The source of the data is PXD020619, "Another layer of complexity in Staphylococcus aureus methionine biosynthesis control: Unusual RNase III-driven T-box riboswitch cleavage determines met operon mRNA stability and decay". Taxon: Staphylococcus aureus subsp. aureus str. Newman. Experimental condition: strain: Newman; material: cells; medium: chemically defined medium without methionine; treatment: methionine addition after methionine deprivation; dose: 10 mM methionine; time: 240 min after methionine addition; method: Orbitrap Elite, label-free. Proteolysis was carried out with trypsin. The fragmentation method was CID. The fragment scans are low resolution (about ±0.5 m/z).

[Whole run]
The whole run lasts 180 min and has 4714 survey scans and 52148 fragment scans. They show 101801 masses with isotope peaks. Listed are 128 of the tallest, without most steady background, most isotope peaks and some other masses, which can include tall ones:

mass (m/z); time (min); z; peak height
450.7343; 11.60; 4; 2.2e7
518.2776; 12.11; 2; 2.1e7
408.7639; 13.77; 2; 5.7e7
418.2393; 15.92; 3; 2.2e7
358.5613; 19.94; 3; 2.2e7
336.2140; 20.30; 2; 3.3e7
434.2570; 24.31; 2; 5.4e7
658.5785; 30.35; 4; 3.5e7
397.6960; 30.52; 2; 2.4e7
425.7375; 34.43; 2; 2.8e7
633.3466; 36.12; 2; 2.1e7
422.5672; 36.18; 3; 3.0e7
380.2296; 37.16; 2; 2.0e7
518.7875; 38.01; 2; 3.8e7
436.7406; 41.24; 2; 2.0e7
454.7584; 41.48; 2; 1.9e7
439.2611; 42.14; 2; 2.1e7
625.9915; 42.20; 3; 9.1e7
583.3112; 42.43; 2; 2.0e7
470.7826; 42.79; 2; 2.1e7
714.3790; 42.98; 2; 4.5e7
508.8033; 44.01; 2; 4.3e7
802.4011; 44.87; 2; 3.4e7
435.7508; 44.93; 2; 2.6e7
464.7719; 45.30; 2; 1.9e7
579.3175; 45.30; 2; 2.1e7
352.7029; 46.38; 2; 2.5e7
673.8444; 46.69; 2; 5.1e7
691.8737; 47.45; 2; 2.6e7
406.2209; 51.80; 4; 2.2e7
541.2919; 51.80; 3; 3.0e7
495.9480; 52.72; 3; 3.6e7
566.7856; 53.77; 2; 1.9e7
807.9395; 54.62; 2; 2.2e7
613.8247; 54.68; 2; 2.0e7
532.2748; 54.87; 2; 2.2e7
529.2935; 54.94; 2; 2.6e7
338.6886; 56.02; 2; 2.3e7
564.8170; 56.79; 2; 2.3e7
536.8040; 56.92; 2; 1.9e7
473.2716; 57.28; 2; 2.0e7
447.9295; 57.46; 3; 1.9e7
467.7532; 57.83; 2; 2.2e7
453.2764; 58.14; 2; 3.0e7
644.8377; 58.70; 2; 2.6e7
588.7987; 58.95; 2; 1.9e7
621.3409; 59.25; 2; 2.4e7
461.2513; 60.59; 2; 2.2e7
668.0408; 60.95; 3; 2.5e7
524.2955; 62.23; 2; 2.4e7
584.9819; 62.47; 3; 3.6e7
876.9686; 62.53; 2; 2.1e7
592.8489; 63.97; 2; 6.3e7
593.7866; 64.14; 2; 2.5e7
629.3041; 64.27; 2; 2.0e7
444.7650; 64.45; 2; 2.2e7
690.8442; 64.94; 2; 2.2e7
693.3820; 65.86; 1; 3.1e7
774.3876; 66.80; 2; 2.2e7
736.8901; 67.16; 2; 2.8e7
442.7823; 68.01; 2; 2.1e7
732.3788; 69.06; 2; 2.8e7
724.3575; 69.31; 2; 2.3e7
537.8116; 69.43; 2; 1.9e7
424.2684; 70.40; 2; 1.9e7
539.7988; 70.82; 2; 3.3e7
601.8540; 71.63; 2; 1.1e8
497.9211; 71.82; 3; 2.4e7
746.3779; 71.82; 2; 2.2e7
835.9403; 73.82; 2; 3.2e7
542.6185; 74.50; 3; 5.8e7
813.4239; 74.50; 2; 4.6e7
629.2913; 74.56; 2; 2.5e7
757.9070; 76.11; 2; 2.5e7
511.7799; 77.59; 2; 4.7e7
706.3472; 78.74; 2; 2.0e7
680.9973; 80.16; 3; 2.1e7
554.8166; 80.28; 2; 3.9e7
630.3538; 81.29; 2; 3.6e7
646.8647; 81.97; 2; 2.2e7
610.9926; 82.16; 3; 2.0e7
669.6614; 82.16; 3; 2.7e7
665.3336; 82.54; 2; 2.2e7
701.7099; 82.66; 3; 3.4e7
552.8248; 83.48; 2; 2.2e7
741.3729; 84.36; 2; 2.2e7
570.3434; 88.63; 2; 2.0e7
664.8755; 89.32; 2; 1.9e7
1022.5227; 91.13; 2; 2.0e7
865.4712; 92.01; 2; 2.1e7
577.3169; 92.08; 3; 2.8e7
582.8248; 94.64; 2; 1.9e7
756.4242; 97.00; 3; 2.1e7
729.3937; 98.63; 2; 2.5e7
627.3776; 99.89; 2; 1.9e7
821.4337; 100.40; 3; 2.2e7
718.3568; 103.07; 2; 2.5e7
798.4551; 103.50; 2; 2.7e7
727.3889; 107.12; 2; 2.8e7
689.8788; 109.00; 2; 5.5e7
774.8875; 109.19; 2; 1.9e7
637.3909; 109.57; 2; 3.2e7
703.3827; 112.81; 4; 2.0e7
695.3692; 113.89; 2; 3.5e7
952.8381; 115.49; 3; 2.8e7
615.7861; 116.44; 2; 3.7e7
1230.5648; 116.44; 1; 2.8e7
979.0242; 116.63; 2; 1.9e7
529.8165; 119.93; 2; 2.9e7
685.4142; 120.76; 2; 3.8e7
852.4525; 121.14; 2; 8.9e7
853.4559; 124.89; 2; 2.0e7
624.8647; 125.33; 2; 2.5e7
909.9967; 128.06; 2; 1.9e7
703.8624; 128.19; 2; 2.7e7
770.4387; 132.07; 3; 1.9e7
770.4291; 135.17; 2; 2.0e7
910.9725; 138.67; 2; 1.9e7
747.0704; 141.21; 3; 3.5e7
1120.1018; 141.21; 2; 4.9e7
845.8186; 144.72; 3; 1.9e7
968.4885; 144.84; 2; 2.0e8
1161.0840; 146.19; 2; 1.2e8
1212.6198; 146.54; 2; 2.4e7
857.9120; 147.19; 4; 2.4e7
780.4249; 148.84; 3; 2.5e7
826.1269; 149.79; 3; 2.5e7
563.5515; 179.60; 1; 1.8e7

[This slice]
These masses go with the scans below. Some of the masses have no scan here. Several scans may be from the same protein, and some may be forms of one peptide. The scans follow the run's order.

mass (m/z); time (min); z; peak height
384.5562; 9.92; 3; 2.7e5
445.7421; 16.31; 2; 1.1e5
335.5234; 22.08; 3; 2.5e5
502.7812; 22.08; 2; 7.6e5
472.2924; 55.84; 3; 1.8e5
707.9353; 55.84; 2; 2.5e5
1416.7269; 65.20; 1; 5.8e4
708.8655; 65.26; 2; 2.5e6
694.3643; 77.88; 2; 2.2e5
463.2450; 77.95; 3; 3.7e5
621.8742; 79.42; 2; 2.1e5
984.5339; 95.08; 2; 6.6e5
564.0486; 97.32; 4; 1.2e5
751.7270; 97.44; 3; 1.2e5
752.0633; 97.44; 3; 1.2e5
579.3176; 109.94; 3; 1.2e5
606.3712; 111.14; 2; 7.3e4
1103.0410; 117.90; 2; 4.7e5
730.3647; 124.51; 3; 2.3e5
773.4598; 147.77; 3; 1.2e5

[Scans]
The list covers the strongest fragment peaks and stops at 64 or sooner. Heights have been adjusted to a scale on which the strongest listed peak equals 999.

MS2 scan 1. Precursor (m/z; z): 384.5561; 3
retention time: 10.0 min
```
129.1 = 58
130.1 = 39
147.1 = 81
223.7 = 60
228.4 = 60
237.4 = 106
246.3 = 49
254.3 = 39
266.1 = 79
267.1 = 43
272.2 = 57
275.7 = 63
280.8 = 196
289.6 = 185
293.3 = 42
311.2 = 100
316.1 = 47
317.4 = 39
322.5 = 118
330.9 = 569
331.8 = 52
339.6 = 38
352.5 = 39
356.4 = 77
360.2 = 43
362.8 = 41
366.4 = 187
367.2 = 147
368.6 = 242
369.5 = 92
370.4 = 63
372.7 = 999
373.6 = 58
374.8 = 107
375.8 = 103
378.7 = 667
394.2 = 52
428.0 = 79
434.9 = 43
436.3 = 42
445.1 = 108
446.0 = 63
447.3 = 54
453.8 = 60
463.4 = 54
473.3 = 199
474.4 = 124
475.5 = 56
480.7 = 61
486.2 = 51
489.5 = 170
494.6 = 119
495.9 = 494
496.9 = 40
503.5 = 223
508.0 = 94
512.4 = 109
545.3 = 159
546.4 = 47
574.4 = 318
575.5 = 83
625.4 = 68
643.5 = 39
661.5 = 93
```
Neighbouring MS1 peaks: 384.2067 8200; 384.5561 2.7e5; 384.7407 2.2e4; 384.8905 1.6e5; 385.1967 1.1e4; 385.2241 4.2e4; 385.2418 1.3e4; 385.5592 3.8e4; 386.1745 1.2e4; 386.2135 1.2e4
Fragment ions: 147.1 -> y1, 237.4 -> y4 2+ or b4-H2O 2+, 266.1 -> b2, 280.8 -> b5-H2O 2+, 289.6 -> b5 2+, 360.2 -> y3, 366.4 -> a3, 378.7 -> precursor-H2O 3+, 394.2 -> b3, 473.3 -> y4, 503.5 -> b9 2+, 508.0 -> y9 2+, 574.4 -> y5, 575.5 -> y5 M+1, 661.5 -> y6
Sequences that fit:
1) HKQPSTLNVK (99%)
From: Esterase-like protein (NWMN_2251, A0A0H3KA53)

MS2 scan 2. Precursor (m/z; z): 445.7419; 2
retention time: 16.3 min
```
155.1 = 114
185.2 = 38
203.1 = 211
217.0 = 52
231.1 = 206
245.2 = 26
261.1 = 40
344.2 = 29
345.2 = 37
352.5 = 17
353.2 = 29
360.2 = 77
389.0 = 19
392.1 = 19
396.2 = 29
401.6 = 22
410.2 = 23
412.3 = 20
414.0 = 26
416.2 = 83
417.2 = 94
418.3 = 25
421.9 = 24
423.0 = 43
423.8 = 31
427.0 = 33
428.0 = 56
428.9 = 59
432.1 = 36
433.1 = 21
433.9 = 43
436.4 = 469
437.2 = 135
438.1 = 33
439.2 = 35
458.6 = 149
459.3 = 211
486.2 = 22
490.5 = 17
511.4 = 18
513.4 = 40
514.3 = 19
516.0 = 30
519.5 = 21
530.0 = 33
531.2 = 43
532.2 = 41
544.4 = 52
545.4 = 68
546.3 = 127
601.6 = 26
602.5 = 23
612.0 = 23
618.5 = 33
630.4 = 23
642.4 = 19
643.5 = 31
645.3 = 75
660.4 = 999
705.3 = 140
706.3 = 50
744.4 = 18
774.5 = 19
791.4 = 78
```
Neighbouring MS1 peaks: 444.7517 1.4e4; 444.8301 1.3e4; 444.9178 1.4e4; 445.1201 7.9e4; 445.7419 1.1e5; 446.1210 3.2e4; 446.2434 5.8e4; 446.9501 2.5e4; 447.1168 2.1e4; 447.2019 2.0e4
Fragment ions: 203.1 -> a2, 231.1 -> b2, 261.1 -> y2, 345.2 -> b3, 360.2 -> y3, 436.4 -> precursor-H2O 2+, 459.3 -> y4, 531.2 -> b5, 546.3 -> y5, 630.4 -> b6, 660.4 -> y6, 744.4 -> b7, 791.4 -> y7
Sequences that fit:
1) VMNSVVNK (99%)
From: Esterase-like protein (NWMN_2251, A0A0H3KA53)

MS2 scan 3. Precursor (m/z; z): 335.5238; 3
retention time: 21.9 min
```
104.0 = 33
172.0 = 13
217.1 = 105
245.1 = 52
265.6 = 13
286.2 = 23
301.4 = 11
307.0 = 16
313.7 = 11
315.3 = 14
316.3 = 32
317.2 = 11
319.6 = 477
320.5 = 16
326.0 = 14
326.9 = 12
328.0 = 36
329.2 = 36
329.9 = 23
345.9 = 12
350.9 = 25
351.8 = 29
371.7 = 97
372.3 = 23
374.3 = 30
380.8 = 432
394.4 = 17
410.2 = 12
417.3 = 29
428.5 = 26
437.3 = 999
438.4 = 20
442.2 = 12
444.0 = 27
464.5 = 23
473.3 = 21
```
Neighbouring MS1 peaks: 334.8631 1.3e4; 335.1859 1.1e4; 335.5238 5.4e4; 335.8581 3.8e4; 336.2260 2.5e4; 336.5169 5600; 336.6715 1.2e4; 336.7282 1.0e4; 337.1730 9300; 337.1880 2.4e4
Fragment ions: 217.1 -> a2, 245.1 -> b2, 316.3 -> y5 2+, 351.8 -> b6 2+, 371.7 -> y6-H2O 2+, 374.3 -> b3, 380.8 -> y6 2+, 417.3 -> y3, 437.3 -> y7 2+
Sequences that fit:
1) MLETLNRK (99%)
From: Aspartate-semialdehyde dehydrogenase (asd, A0A0H3KGC8)

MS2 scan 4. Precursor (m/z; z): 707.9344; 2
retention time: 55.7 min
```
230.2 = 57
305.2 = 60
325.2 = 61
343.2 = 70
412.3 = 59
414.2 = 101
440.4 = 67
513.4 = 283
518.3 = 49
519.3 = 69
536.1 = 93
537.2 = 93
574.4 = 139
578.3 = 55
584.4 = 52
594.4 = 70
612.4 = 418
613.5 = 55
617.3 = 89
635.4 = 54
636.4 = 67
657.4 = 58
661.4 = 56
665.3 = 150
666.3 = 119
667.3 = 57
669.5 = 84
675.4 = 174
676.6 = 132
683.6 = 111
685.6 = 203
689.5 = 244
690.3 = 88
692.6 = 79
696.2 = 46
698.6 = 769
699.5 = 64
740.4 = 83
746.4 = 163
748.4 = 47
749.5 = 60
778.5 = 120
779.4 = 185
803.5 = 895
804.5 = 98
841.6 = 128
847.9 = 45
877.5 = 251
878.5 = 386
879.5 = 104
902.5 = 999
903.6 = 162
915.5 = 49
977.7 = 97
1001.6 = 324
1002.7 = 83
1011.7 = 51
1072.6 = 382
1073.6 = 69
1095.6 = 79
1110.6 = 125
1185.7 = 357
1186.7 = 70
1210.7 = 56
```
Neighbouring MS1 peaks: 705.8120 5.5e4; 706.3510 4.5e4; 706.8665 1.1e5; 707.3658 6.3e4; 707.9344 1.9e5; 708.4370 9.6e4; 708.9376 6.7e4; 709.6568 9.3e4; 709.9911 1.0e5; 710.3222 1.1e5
Fragment ions: 305.2 -> y3, 325.2 -> b3-H2O, 343.2 -> b3, 414.2 -> b4, 513.4 -> b5, 574.4 -> y6, 594.4 -> b6-H2O, 612.4 -> b6, 613.5 -> b6 M+1, 669.5 -> b7, 675.4 -> y7, 698.6 -> precursor-H2O 2+, 740.4 -> b8, 746.4 -> y8, 803.5 -> y9, 804.5 -> y9 M+1, 841.6 -> b9, 902.5 -> y10, 903.6 -> y10 M+1, 1001.6 -> y11, 1002.7 -> y11 M+1, 1011.7 -> b11, 1072.6 -> y12, 1073.6 -> y12 M+1, 1110.6 -> b12, 1185.7 -> y13, 1186.7 -> y13 M+1
Sequences that fit:
1) TKLAVVGATGLVGTK (99%)
From: Aspartate-semialdehyde dehydrogenase (asd, A0A0H3KGC8)

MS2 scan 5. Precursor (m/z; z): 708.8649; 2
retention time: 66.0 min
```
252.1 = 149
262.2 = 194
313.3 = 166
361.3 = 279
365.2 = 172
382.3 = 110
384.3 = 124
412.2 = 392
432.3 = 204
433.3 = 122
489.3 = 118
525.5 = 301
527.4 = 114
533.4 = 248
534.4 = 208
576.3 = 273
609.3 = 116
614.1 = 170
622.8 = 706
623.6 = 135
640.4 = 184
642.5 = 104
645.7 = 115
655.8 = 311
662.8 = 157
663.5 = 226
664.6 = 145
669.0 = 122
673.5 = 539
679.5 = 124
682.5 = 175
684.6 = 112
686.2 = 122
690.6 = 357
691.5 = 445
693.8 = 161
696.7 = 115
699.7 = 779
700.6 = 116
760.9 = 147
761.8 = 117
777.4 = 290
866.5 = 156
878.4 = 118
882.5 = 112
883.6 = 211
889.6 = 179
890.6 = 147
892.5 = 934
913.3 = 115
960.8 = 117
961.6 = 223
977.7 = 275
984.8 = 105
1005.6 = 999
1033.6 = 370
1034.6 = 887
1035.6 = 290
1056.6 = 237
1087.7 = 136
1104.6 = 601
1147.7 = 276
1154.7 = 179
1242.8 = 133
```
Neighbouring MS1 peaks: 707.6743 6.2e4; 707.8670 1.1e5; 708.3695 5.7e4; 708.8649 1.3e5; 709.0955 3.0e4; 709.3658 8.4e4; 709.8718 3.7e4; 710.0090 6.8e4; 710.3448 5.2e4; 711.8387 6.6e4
Fragment ions: 313.3 -> b4, 361.3 -> y2, 384.3 -> a5, 412.2 -> b5, 489.3 -> y3, 525.5 -> b6, 576.3 -> y4, 640.4 -> b7, 673.5 -> y12 2+, 699.7 -> precursor-H2O 2+, 777.4 -> y6, 892.5 -> y7, 1005.6 -> y8, 1056.6 -> b11, 1104.6 -> y9, 1242.8 -> b12
Sequences that fit:
1) AGAIVIDNSSQWR (99%)
From: Aspartate-semialdehyde dehydrogenase (asd, A0A0H3KGC8)

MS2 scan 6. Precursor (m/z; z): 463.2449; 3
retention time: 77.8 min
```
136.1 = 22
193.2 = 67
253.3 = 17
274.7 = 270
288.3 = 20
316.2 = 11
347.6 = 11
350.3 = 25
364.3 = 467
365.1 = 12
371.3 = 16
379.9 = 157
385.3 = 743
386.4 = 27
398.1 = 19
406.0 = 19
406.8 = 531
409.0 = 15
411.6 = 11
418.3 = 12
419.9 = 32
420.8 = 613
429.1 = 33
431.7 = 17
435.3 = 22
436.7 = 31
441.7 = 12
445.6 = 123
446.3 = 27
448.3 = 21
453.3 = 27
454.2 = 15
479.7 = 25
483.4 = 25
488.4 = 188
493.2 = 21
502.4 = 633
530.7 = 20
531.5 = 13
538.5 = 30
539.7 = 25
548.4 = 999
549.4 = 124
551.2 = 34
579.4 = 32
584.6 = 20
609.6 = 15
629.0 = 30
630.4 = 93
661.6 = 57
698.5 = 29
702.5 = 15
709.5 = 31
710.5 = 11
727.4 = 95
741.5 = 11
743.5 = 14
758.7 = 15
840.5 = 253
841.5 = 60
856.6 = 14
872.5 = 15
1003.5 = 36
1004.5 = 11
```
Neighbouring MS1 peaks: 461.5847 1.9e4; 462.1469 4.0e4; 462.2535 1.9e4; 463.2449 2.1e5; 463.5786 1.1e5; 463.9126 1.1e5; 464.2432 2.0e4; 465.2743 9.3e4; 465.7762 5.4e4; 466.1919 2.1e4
Fragment ions: 136.1 -> immonium Y, 193.2 -> y3 2+, 274.7 -> y4 2+, 350.3 -> b3-H2O, 364.3 -> b6 2+, 379.9 -> y6 2+, 385.3 -> y3, 386.4 -> y3 M+1, 420.8 -> b7 2+, 453.3 -> y7 2+, 483.4 -> b4, 502.4 -> b8 2+, 548.4 -> y4, 549.4 -> y4 M+1, 579.4 -> y9 2+, 629.0 -> y10 2+, 630.4 -> b5, 661.6 -> y5, 709.5 -> b6-H2O, 710.5 -> b6-H2O M+1, 727.4 -> b6, 840.5 -> b7, 841.5 -> b7 M+1, 1003.5 -> b8, 1004.5 -> b8 M+1
Sequences that fit:
1) MVHDFPIYPIR (99%)
From: Esterase-like protein (NWMN_2251, A0A0H3KA53)

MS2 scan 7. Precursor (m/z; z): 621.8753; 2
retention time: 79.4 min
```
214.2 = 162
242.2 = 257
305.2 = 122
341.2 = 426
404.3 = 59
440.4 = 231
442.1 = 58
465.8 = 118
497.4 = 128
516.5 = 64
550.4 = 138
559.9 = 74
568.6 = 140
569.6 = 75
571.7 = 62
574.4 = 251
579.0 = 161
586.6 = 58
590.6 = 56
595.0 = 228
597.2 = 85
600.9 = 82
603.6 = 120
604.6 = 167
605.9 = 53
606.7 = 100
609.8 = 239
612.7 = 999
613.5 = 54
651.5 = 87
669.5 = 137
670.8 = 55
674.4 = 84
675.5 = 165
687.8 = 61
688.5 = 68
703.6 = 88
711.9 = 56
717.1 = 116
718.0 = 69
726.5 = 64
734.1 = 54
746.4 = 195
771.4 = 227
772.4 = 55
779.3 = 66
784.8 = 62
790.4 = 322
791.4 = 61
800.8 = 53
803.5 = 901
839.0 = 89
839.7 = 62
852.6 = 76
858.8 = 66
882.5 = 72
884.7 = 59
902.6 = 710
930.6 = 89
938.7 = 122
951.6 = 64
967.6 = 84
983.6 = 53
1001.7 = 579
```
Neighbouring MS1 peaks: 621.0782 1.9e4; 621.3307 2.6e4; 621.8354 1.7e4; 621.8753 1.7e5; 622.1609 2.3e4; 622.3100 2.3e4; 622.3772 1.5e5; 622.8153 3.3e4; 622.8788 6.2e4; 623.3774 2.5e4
Relative to scan 4, the neutral mass is about 172.12 Da lighter. Shared peaks include scan 4's y3, y6, y7, y8, y9, y10 and y11. Shifted by that mass: that scan's b4 to 242.2 (b2 here), b5 to 341.2 (b3 here), b6 to 440.4 (b4 here), b7 to 497.4 (b5 here), b9 to 669.5 (b7 here).
Fragment ions: 214.2 -> a2, 242.2 -> b2, 305.2 -> y3, 341.2 -> b3, 404.3 -> y4, 440.4 -> b4, 497.4 -> b5, 550.4 -> b6-H2O, 574.4 -> y6, 612.7 -> precursor-H2O 2+, 651.5 -> b7-H2O, 669.5 -> b7, 675.5 -> y7, 726.5 -> b8, 746.4 -> y8, 803.5 -> y9, 839.7 -> b9, 884.7 -> y10-H2O, 902.6 -> y10, 938.7 -> b10, 967.6 -> a11, 983.6 -> y11-H2O, 1001.7 -> y11
Sequences that fit:
1) [Carbamidomethyl]-LAVVGATGLVGTK (70%)
2) another sequence or form (30%)
From: Aspartate-semialdehyde dehydrogenase (asd, A0A0H3KGC8), if the peptide is right

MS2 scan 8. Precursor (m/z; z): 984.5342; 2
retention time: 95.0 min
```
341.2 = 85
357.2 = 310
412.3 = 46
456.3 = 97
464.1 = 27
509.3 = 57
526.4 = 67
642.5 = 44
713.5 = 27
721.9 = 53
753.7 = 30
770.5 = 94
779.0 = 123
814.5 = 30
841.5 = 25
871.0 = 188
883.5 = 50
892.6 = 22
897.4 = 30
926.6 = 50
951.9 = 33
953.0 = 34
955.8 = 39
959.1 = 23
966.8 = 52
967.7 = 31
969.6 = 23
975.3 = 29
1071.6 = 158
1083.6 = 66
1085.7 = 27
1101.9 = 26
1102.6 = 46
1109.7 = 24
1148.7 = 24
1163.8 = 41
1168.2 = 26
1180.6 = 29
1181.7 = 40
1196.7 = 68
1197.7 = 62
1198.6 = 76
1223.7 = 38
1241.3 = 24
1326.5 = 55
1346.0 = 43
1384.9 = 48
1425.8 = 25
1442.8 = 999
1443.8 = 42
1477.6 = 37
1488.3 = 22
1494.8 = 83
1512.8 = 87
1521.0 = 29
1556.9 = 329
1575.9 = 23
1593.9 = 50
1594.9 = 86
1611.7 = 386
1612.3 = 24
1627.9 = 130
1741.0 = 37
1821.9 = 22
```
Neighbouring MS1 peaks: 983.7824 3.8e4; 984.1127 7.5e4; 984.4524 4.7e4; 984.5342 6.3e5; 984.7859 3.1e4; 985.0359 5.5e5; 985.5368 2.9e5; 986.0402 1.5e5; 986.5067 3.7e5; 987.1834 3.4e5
Fragment ions: 341.2 -> b3, 357.2 -> y3, 412.3 -> b4, 456.3 -> y4, 509.3 -> b5-NH3, 526.4 -> b5, 642.5 -> y6, 721.9 -> y13 2+, 770.5 -> y7, 779.0 -> y14 2+, 814.5 -> y15 2+, 871.0 -> y16 2+, 883.5 -> y8, 897.4 -> b8, 1071.6 -> y10, 1180.6 -> b11-H2O, 1198.6 -> b11, 1425.8 -> y13-NH3, 1442.8 -> y13, 1443.8 -> y13 M+1, 1494.8 -> b14-H2O, 1512.8 -> b14, 1556.9 -> y14, 1593.9 -> b15-H2O, 1594.9 -> b15-NH3, 1611.7 -> b15, 1627.9 -> y15, 1741.0 -> y16, 1821.9 -> b17
Sequences that fit:
1) [Carbamidomethyl]-GIIANPNC[Carbamidomethyl]STIQSVVPLK (50%)
2) another sequence or form (50%)
From: Aspartate-semialdehyde dehydrogenase (asd, A0A0H3KGC8), if the peptide is right

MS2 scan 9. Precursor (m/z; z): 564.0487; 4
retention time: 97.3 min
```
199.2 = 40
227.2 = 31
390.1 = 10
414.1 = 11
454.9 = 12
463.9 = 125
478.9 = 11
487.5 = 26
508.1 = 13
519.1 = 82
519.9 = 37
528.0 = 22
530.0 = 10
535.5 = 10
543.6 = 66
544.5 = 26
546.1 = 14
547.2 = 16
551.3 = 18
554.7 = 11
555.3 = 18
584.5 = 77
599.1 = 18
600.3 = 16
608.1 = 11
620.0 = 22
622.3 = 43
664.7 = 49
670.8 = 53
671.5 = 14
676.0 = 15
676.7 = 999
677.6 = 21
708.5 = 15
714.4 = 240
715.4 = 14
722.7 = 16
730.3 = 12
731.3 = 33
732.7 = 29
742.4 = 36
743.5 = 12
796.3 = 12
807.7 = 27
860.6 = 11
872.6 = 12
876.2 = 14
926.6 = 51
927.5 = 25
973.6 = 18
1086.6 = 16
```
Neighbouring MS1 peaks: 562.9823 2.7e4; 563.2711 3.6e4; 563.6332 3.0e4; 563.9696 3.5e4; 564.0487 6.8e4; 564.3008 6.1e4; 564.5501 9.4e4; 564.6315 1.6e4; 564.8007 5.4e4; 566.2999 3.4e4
Fragment ions: 199.2 -> a2, 227.2 -> b2, 463.9 -> y7 2+, 528.0 -> y8 2+, 620.0 -> y10 2+, 664.7 -> b12 2+, 676.7 -> y11 2+ or y17 3+, 714.4 -> y18 3+, 742.4 -> y5, 743.5 -> y5 M+1, 807.7 -> y14 2+, 926.6 -> y7, 927.5 -> y7 M+1
Sequences that fit:
1) ILYIHGGFNALQPSPFHWR (99%)
From: Esterase-like protein (NWMN_2251, A0A0H3KA53)

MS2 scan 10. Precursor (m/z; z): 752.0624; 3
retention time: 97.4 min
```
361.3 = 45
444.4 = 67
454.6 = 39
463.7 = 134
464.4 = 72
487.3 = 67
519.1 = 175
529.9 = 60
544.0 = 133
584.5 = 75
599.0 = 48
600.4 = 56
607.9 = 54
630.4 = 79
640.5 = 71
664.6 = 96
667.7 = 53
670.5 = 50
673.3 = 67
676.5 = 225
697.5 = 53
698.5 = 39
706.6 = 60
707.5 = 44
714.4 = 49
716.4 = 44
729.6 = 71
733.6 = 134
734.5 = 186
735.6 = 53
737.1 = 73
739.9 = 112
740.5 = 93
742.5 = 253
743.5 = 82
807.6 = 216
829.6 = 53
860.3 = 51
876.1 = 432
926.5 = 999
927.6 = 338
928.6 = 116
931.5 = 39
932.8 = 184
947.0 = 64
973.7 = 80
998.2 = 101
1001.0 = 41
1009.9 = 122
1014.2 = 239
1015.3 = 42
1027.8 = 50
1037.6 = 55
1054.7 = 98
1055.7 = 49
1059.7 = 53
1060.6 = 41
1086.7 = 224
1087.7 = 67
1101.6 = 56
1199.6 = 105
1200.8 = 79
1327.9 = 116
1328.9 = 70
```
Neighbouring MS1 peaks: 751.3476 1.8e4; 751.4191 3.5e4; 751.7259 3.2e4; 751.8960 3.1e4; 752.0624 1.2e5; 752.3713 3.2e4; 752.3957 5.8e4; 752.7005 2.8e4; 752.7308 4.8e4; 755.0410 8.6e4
Fragment ions: 361.3 -> y2, 544.0 -> b10 2+, 600.4 -> b11 2+, 640.5 -> b5, 664.6 -> b12 2+, 676.5 -> y17 3+, 697.5 -> b6, 742.5 -> y5, 743.5 -> y5 M+1, 807.6 -> y14 2+, 829.6 -> y6, 876.1 -> y15 2+, 926.5 -> y7, 927.6 -> y7 M+1, 932.8 -> y16 2+, 947.0 -> b17 2+, 1014.2 -> y17 2+, 1037.6 -> y8-NH3, 1054.7 -> y8, 1055.7 -> y8 M+1, 1086.7 -> b10, 1087.7 -> b10 M+1, 1327.9 -> b12, 1328.9 -> b12 M+1
Sequences that fit:
1) ILYIHGGFNALQPSPFHWR at M+1 (99%)
From: Esterase-like protein (NWMN_2251, A0A0H3KA53)

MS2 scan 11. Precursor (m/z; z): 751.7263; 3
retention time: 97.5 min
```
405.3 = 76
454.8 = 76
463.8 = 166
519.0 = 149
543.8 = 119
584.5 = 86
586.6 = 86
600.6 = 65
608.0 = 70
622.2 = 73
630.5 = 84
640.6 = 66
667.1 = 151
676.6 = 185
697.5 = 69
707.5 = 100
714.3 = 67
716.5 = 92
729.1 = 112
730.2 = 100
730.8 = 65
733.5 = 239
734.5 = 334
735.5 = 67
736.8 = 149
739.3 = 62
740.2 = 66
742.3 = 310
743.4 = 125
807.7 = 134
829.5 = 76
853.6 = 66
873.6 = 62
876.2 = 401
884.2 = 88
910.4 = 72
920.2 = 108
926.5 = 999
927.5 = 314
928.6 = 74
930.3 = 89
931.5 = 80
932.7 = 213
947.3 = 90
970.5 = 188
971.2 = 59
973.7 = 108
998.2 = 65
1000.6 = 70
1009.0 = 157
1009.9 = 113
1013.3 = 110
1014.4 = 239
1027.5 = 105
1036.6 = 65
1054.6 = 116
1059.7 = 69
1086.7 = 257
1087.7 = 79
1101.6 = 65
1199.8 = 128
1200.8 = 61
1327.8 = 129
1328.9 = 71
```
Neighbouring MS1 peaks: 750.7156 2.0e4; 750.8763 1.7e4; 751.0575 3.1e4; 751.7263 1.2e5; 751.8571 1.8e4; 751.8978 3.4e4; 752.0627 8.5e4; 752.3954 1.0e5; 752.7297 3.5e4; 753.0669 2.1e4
The same neutral mass as scan 9, in a different charge state and at about the same time. Recurring here: scan 9's y5, y7, y7 2+ and y14 2+.
Fragment ions: 463.8 -> y7 2+, 543.8 -> b10 2+, 584.5 -> y9 2+, 600.6 -> b11 2+, 697.5 -> b6, 742.3 -> y5, 743.4 -> y5 M+1, 807.7 -> y14 2+, 829.5 -> y6, 876.2 -> y15 2+, 926.5 -> y7, 927.5 -> y7 M+1, 932.7 -> y16 2+, 947.3 -> b17 2+, 1014.4 -> y17 2+, 1036.6 -> y8-H2O, 1054.6 -> y8, 1086.7 -> b10, 1087.7 -> b10 M+1, 1199.8 -> b11, 1200.8 -> b11 M+1, 1327.8 -> b12, 1328.9 -> b12 M+1
Sequences that fit:
1) ILYIHGGFNALQPSPFHWR (99%)
From: Esterase-like protein (NWMN_2251, A0A0H3KA53)

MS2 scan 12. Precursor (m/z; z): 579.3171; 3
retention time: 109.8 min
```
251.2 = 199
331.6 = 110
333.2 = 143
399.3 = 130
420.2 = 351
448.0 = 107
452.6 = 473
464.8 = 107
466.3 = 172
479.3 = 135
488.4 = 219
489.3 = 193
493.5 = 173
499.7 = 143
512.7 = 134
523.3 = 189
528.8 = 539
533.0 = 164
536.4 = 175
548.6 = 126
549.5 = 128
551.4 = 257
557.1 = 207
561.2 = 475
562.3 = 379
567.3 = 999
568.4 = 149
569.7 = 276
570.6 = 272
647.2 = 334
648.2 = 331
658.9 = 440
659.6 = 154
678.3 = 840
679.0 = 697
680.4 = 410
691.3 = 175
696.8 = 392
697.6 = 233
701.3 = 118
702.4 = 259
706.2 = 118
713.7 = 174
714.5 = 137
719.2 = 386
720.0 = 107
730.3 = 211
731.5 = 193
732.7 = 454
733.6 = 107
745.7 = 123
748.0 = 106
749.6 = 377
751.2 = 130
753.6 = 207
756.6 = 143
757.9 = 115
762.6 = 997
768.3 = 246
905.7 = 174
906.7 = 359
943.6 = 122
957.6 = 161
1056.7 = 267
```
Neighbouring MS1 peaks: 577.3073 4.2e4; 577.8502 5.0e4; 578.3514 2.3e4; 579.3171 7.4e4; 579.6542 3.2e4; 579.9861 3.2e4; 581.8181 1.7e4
Fragment ions: 333.2 -> y3, 420.2 -> y4, 479.3 -> b8 2+, 528.8 -> b9 2+, 567.3 -> y5, 568.4 -> y5 M+1, 658.9 -> b11 2+, 680.4 -> y6, 691.3 -> y12 2+, 702.4 -> b12 2+, 957.6 -> b8, 1056.7 -> b9
Sequences that fit:
1) KNIPFDELVLFSSAR (99%)
From: Aspartate-semialdehyde dehydrogenase (asd, A0A0H3KGC8)

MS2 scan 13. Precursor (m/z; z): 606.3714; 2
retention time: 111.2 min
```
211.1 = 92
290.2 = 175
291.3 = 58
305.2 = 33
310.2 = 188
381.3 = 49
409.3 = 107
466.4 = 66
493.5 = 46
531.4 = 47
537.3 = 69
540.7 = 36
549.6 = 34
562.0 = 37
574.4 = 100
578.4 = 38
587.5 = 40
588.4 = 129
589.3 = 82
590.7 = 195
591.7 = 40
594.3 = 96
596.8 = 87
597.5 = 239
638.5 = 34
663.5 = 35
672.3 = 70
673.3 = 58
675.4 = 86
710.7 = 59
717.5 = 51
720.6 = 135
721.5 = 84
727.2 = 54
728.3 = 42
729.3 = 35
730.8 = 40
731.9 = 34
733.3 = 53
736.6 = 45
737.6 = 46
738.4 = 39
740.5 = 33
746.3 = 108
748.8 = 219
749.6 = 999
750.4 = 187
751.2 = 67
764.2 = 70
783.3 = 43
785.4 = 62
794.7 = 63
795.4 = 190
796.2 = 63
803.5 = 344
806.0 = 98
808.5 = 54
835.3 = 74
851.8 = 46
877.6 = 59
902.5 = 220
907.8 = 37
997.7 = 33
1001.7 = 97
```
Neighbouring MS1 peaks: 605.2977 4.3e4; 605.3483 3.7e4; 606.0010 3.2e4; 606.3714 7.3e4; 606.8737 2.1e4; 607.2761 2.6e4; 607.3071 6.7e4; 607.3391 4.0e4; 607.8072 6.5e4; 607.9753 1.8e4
Compared with scan 4, the neutral mass is about 203.13 Da lighter. Recurring here: scan 4's y3, y6, y7, y8, y9, y10 and y11. Shifted by that mass: that scan's b4 to 211.1 (b2 here), b5 to 310.2 (b3 here), b6 to 409.3 (b4 here), b7 to 466.4 (b5 here), b8 to 537.3 (b6 here).
Fragment ions: 211.1 -> b2, 305.2 -> y3, 310.2 -> b3, 381.3 -> a4, 409.3 -> b4, 466.4 -> b5, 537.3 -> b6, 574.4 -> y6, 597.5 -> precursor-H2O 2+, 638.5 -> b7, 675.4 -> y7, 746.3 -> y8, 785.4 -> y9-H2O, 803.5 -> y9, 808.5 -> b9, 902.5 -> y10, 1001.7 -> y11
Sequences that fit:
1) [Delta:H(2)C(2)]-LAVVGATGLVGTK (90%)
From: Aspartate-semialdehyde dehydrogenase (asd, A0A0H3KGC8)

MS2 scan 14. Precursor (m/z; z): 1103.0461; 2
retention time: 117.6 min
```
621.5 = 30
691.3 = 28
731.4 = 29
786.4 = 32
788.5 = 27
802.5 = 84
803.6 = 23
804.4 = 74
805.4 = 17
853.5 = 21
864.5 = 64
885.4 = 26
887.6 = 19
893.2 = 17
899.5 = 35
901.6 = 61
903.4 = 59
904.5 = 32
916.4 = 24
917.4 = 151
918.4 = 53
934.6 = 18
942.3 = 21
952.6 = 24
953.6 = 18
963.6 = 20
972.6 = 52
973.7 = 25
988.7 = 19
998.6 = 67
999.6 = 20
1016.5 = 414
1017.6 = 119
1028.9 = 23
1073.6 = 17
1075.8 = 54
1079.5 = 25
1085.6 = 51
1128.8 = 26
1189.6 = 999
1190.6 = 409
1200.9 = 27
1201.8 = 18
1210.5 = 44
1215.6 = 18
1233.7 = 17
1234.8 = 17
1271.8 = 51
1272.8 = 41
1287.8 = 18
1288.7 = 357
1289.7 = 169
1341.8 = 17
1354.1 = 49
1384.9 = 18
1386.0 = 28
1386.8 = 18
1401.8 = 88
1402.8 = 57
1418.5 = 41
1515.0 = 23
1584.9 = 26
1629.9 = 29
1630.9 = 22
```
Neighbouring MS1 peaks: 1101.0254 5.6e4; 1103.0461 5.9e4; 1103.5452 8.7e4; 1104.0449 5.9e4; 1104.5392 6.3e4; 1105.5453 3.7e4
Fragment ions: 621.5 -> y5, 691.3 -> b6, 786.4 -> b7-H2O, 804.4 -> b7, 805.4 -> b7 M+1, 864.5 -> y7, 899.5 -> b8-H2O, 917.4 -> b8, 918.4 -> b8 M+1, 963.6 -> y8, 998.6 -> b9-H2O, 999.6 -> b9-H2O M+1, 1016.5 -> b9, 1017.6 -> b9 M+1, 1085.6 -> a10, 1189.6 -> y10, 1190.6 -> y10 M+1, 1288.7 -> y11, 1289.7 -> y11 M+1, 1401.8 -> y12, 1402.8 -> y12 M+1, 1515.0 -> y13, 1584.9 -> b14, 1629.9 -> y14, 1630.9 -> y14 M+1
Sequences that fit:
1) M[Oxidation]AEDIDLIVPEVNEPTFTR (90%)
From: Aspartate-semialdehyde dehydrogenase (asd, A0A0H3KGC8)

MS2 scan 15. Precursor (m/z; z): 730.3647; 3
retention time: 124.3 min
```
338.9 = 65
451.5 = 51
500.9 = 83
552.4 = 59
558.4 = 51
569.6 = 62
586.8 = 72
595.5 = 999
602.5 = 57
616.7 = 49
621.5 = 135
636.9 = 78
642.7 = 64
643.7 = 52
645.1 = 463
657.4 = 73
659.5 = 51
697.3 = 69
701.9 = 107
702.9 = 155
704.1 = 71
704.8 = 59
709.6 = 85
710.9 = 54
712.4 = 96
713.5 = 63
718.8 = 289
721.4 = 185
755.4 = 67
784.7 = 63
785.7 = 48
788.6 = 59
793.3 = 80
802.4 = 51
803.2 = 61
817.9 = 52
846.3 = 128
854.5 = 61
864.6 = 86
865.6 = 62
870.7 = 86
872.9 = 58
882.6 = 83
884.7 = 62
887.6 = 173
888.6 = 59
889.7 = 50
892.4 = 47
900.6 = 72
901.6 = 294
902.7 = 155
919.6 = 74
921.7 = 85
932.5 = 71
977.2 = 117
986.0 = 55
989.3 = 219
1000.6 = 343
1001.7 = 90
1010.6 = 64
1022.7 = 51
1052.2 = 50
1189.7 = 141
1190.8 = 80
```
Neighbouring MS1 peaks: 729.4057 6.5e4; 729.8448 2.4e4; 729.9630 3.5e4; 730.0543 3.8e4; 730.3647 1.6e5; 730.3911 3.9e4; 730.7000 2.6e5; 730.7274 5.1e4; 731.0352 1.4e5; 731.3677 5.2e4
Against scan 14, the neutral mass is about 16.01 Da lighter. Shared peaks include that scan's y5, y7 and y10. Moved by the same mass: that scan's b7 to 788.6, b8 to 901.6, b9 to 1000.6.
Fragment ions: 500.9 -> b9 2+, 595.5 -> y10 2+, 621.5 -> y5, 645.1 -> y11 2+, 657.4 -> b6-H2O, 701.9 -> y12 2+, 788.6 -> b7, 864.6 -> y7, 901.6 -> b8, 902.7 -> b8 M+1, 1000.6 -> b9, 1001.7 -> b9 M+1, 1189.7 -> y10, 1190.8 -> y10 M+1
Sequences that fit:
1) MAEDIDLIVPEVNEPTFTR (90%)
From: Aspartate-semialdehyde dehydrogenase (asd, A0A0H3KGC8)

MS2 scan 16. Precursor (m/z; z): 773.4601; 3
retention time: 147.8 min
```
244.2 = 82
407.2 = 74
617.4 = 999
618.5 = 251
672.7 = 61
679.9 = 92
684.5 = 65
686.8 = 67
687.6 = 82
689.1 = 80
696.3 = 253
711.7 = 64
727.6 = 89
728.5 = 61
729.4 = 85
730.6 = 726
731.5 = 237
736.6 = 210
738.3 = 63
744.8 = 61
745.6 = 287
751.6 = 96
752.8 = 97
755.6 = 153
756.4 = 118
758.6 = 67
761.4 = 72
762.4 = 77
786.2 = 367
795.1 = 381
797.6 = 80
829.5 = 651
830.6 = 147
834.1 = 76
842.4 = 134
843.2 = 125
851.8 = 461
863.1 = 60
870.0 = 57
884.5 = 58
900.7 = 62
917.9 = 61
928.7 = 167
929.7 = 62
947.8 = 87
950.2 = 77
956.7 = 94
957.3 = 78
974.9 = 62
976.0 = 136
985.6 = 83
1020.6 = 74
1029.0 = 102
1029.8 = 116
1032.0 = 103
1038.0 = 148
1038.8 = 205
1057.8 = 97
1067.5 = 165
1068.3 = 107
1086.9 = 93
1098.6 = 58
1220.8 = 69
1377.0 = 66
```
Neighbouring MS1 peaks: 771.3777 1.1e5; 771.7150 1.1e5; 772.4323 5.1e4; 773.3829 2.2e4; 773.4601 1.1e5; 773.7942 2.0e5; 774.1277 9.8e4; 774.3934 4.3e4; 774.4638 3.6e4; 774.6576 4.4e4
Fragment ions: 244.2 -> y2, 407.2 -> y3, 617.4 -> y5, 618.5 -> y5 M+1, 684.5 -> b6, 696.3 -> b12 2+, 730.6 -> y6, 731.5 -> y6 M+1, 736.6 -> b13-H2O 2+, 745.6 -> b13 2+, 761.4 -> y13 2+, 786.2 -> b14-H2O 2+, 795.1 -> b14 2+, 797.6 -> b7, 829.5 -> y7, 830.6 -> y7 M+1, 851.8 -> b15 2+, 884.5 -> b8, 928.7 -> y8, 929.7 -> y8 M+1, 947.8 -> b17-H2O 2+, 956.7 -> b17 2+, 985.6 -> b9, 1057.8 -> y9, 1086.9 -> b19 2+, 1098.6 -> b10, 1220.8 -> y10
Sequences that fit:
1) LLDKITLSTLYEVVLPIYPK (99%)
From: Esterase-like protein (NWMN_2251, A0A0H3KA53)

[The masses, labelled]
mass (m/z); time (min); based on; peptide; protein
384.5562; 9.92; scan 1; HKQPSTLNVK; Esterase-like protein (A0A0H3KA53)
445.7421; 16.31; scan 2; VMNSVVNK; Esterase-like protein (A0A0H3KA53)
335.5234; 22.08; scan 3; MLETLNRK; asd
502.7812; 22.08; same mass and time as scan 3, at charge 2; MLETLNRK; asd
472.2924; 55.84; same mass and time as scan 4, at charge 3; TKLAVVGATGLVGTK; asd
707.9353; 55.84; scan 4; TKLAVVGATGLVGTK; asd
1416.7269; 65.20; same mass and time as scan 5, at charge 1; AGAIVIDNSSQWR; asd
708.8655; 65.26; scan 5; AGAIVIDNSSQWR; asd
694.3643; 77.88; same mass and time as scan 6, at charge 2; MVHDFPIYPIR; Esterase-like protein (A0A0H3KA53)
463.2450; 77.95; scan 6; MVHDFPIYPIR; Esterase-like protein (A0A0H3KA53)
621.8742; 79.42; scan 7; [Carbamidomethyl]-LAVVGATGLVGTK (uncertain); asd, if the peptide is right
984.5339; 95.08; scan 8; [Carbamidomethyl]-GIIANPNC[Carbamidomethyl]STIQSVVPLK (uncertain); asd, if the peptide is right
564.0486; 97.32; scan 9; ILYIHGGFNALQPSPFHWR; Esterase-like protein (A0A0H3KA53)
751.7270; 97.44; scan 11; ILYIHGGFNALQPSPFHWR; Esterase-like protein (A0A0H3KA53)
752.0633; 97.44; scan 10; ILYIHGGFNALQPSPFHWR at M+1; Esterase-like protein (A0A0H3KA53)
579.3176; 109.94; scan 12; KNIPFDELVLFSSAR; asd
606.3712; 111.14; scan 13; [Delta:H(2)C(2)]-LAVVGATGLVGTK; asd
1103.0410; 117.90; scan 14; M[Oxidation]AEDIDLIVPEVNEPTFTR; asd
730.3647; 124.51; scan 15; MAEDIDLIVPEVNEPTFTR; asd
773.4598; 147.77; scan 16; LLDKITLSTLYEVVLPIYPK; Esterase-like protein (A0A0H3KA53)

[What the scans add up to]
- Scans 1, 2, 6, 9, 10, 11 and 16: 5 peptides of Esterase-like protein (NWMN_2251, A0A0H3KA53). These scans cover residues 6-13, 44-53, 79-117 and 275-285 of its 306 residues.
- Scans 3, 4, 5, 12, 13, 14 and 15: 6 peptides of Aspartate-semialdehyde dehydrogenase (asd, A0A0H3KGC8). These scans cover residues 2-38 and 87-118 of its 329 residues. Scans 7 and 8 may belong here too.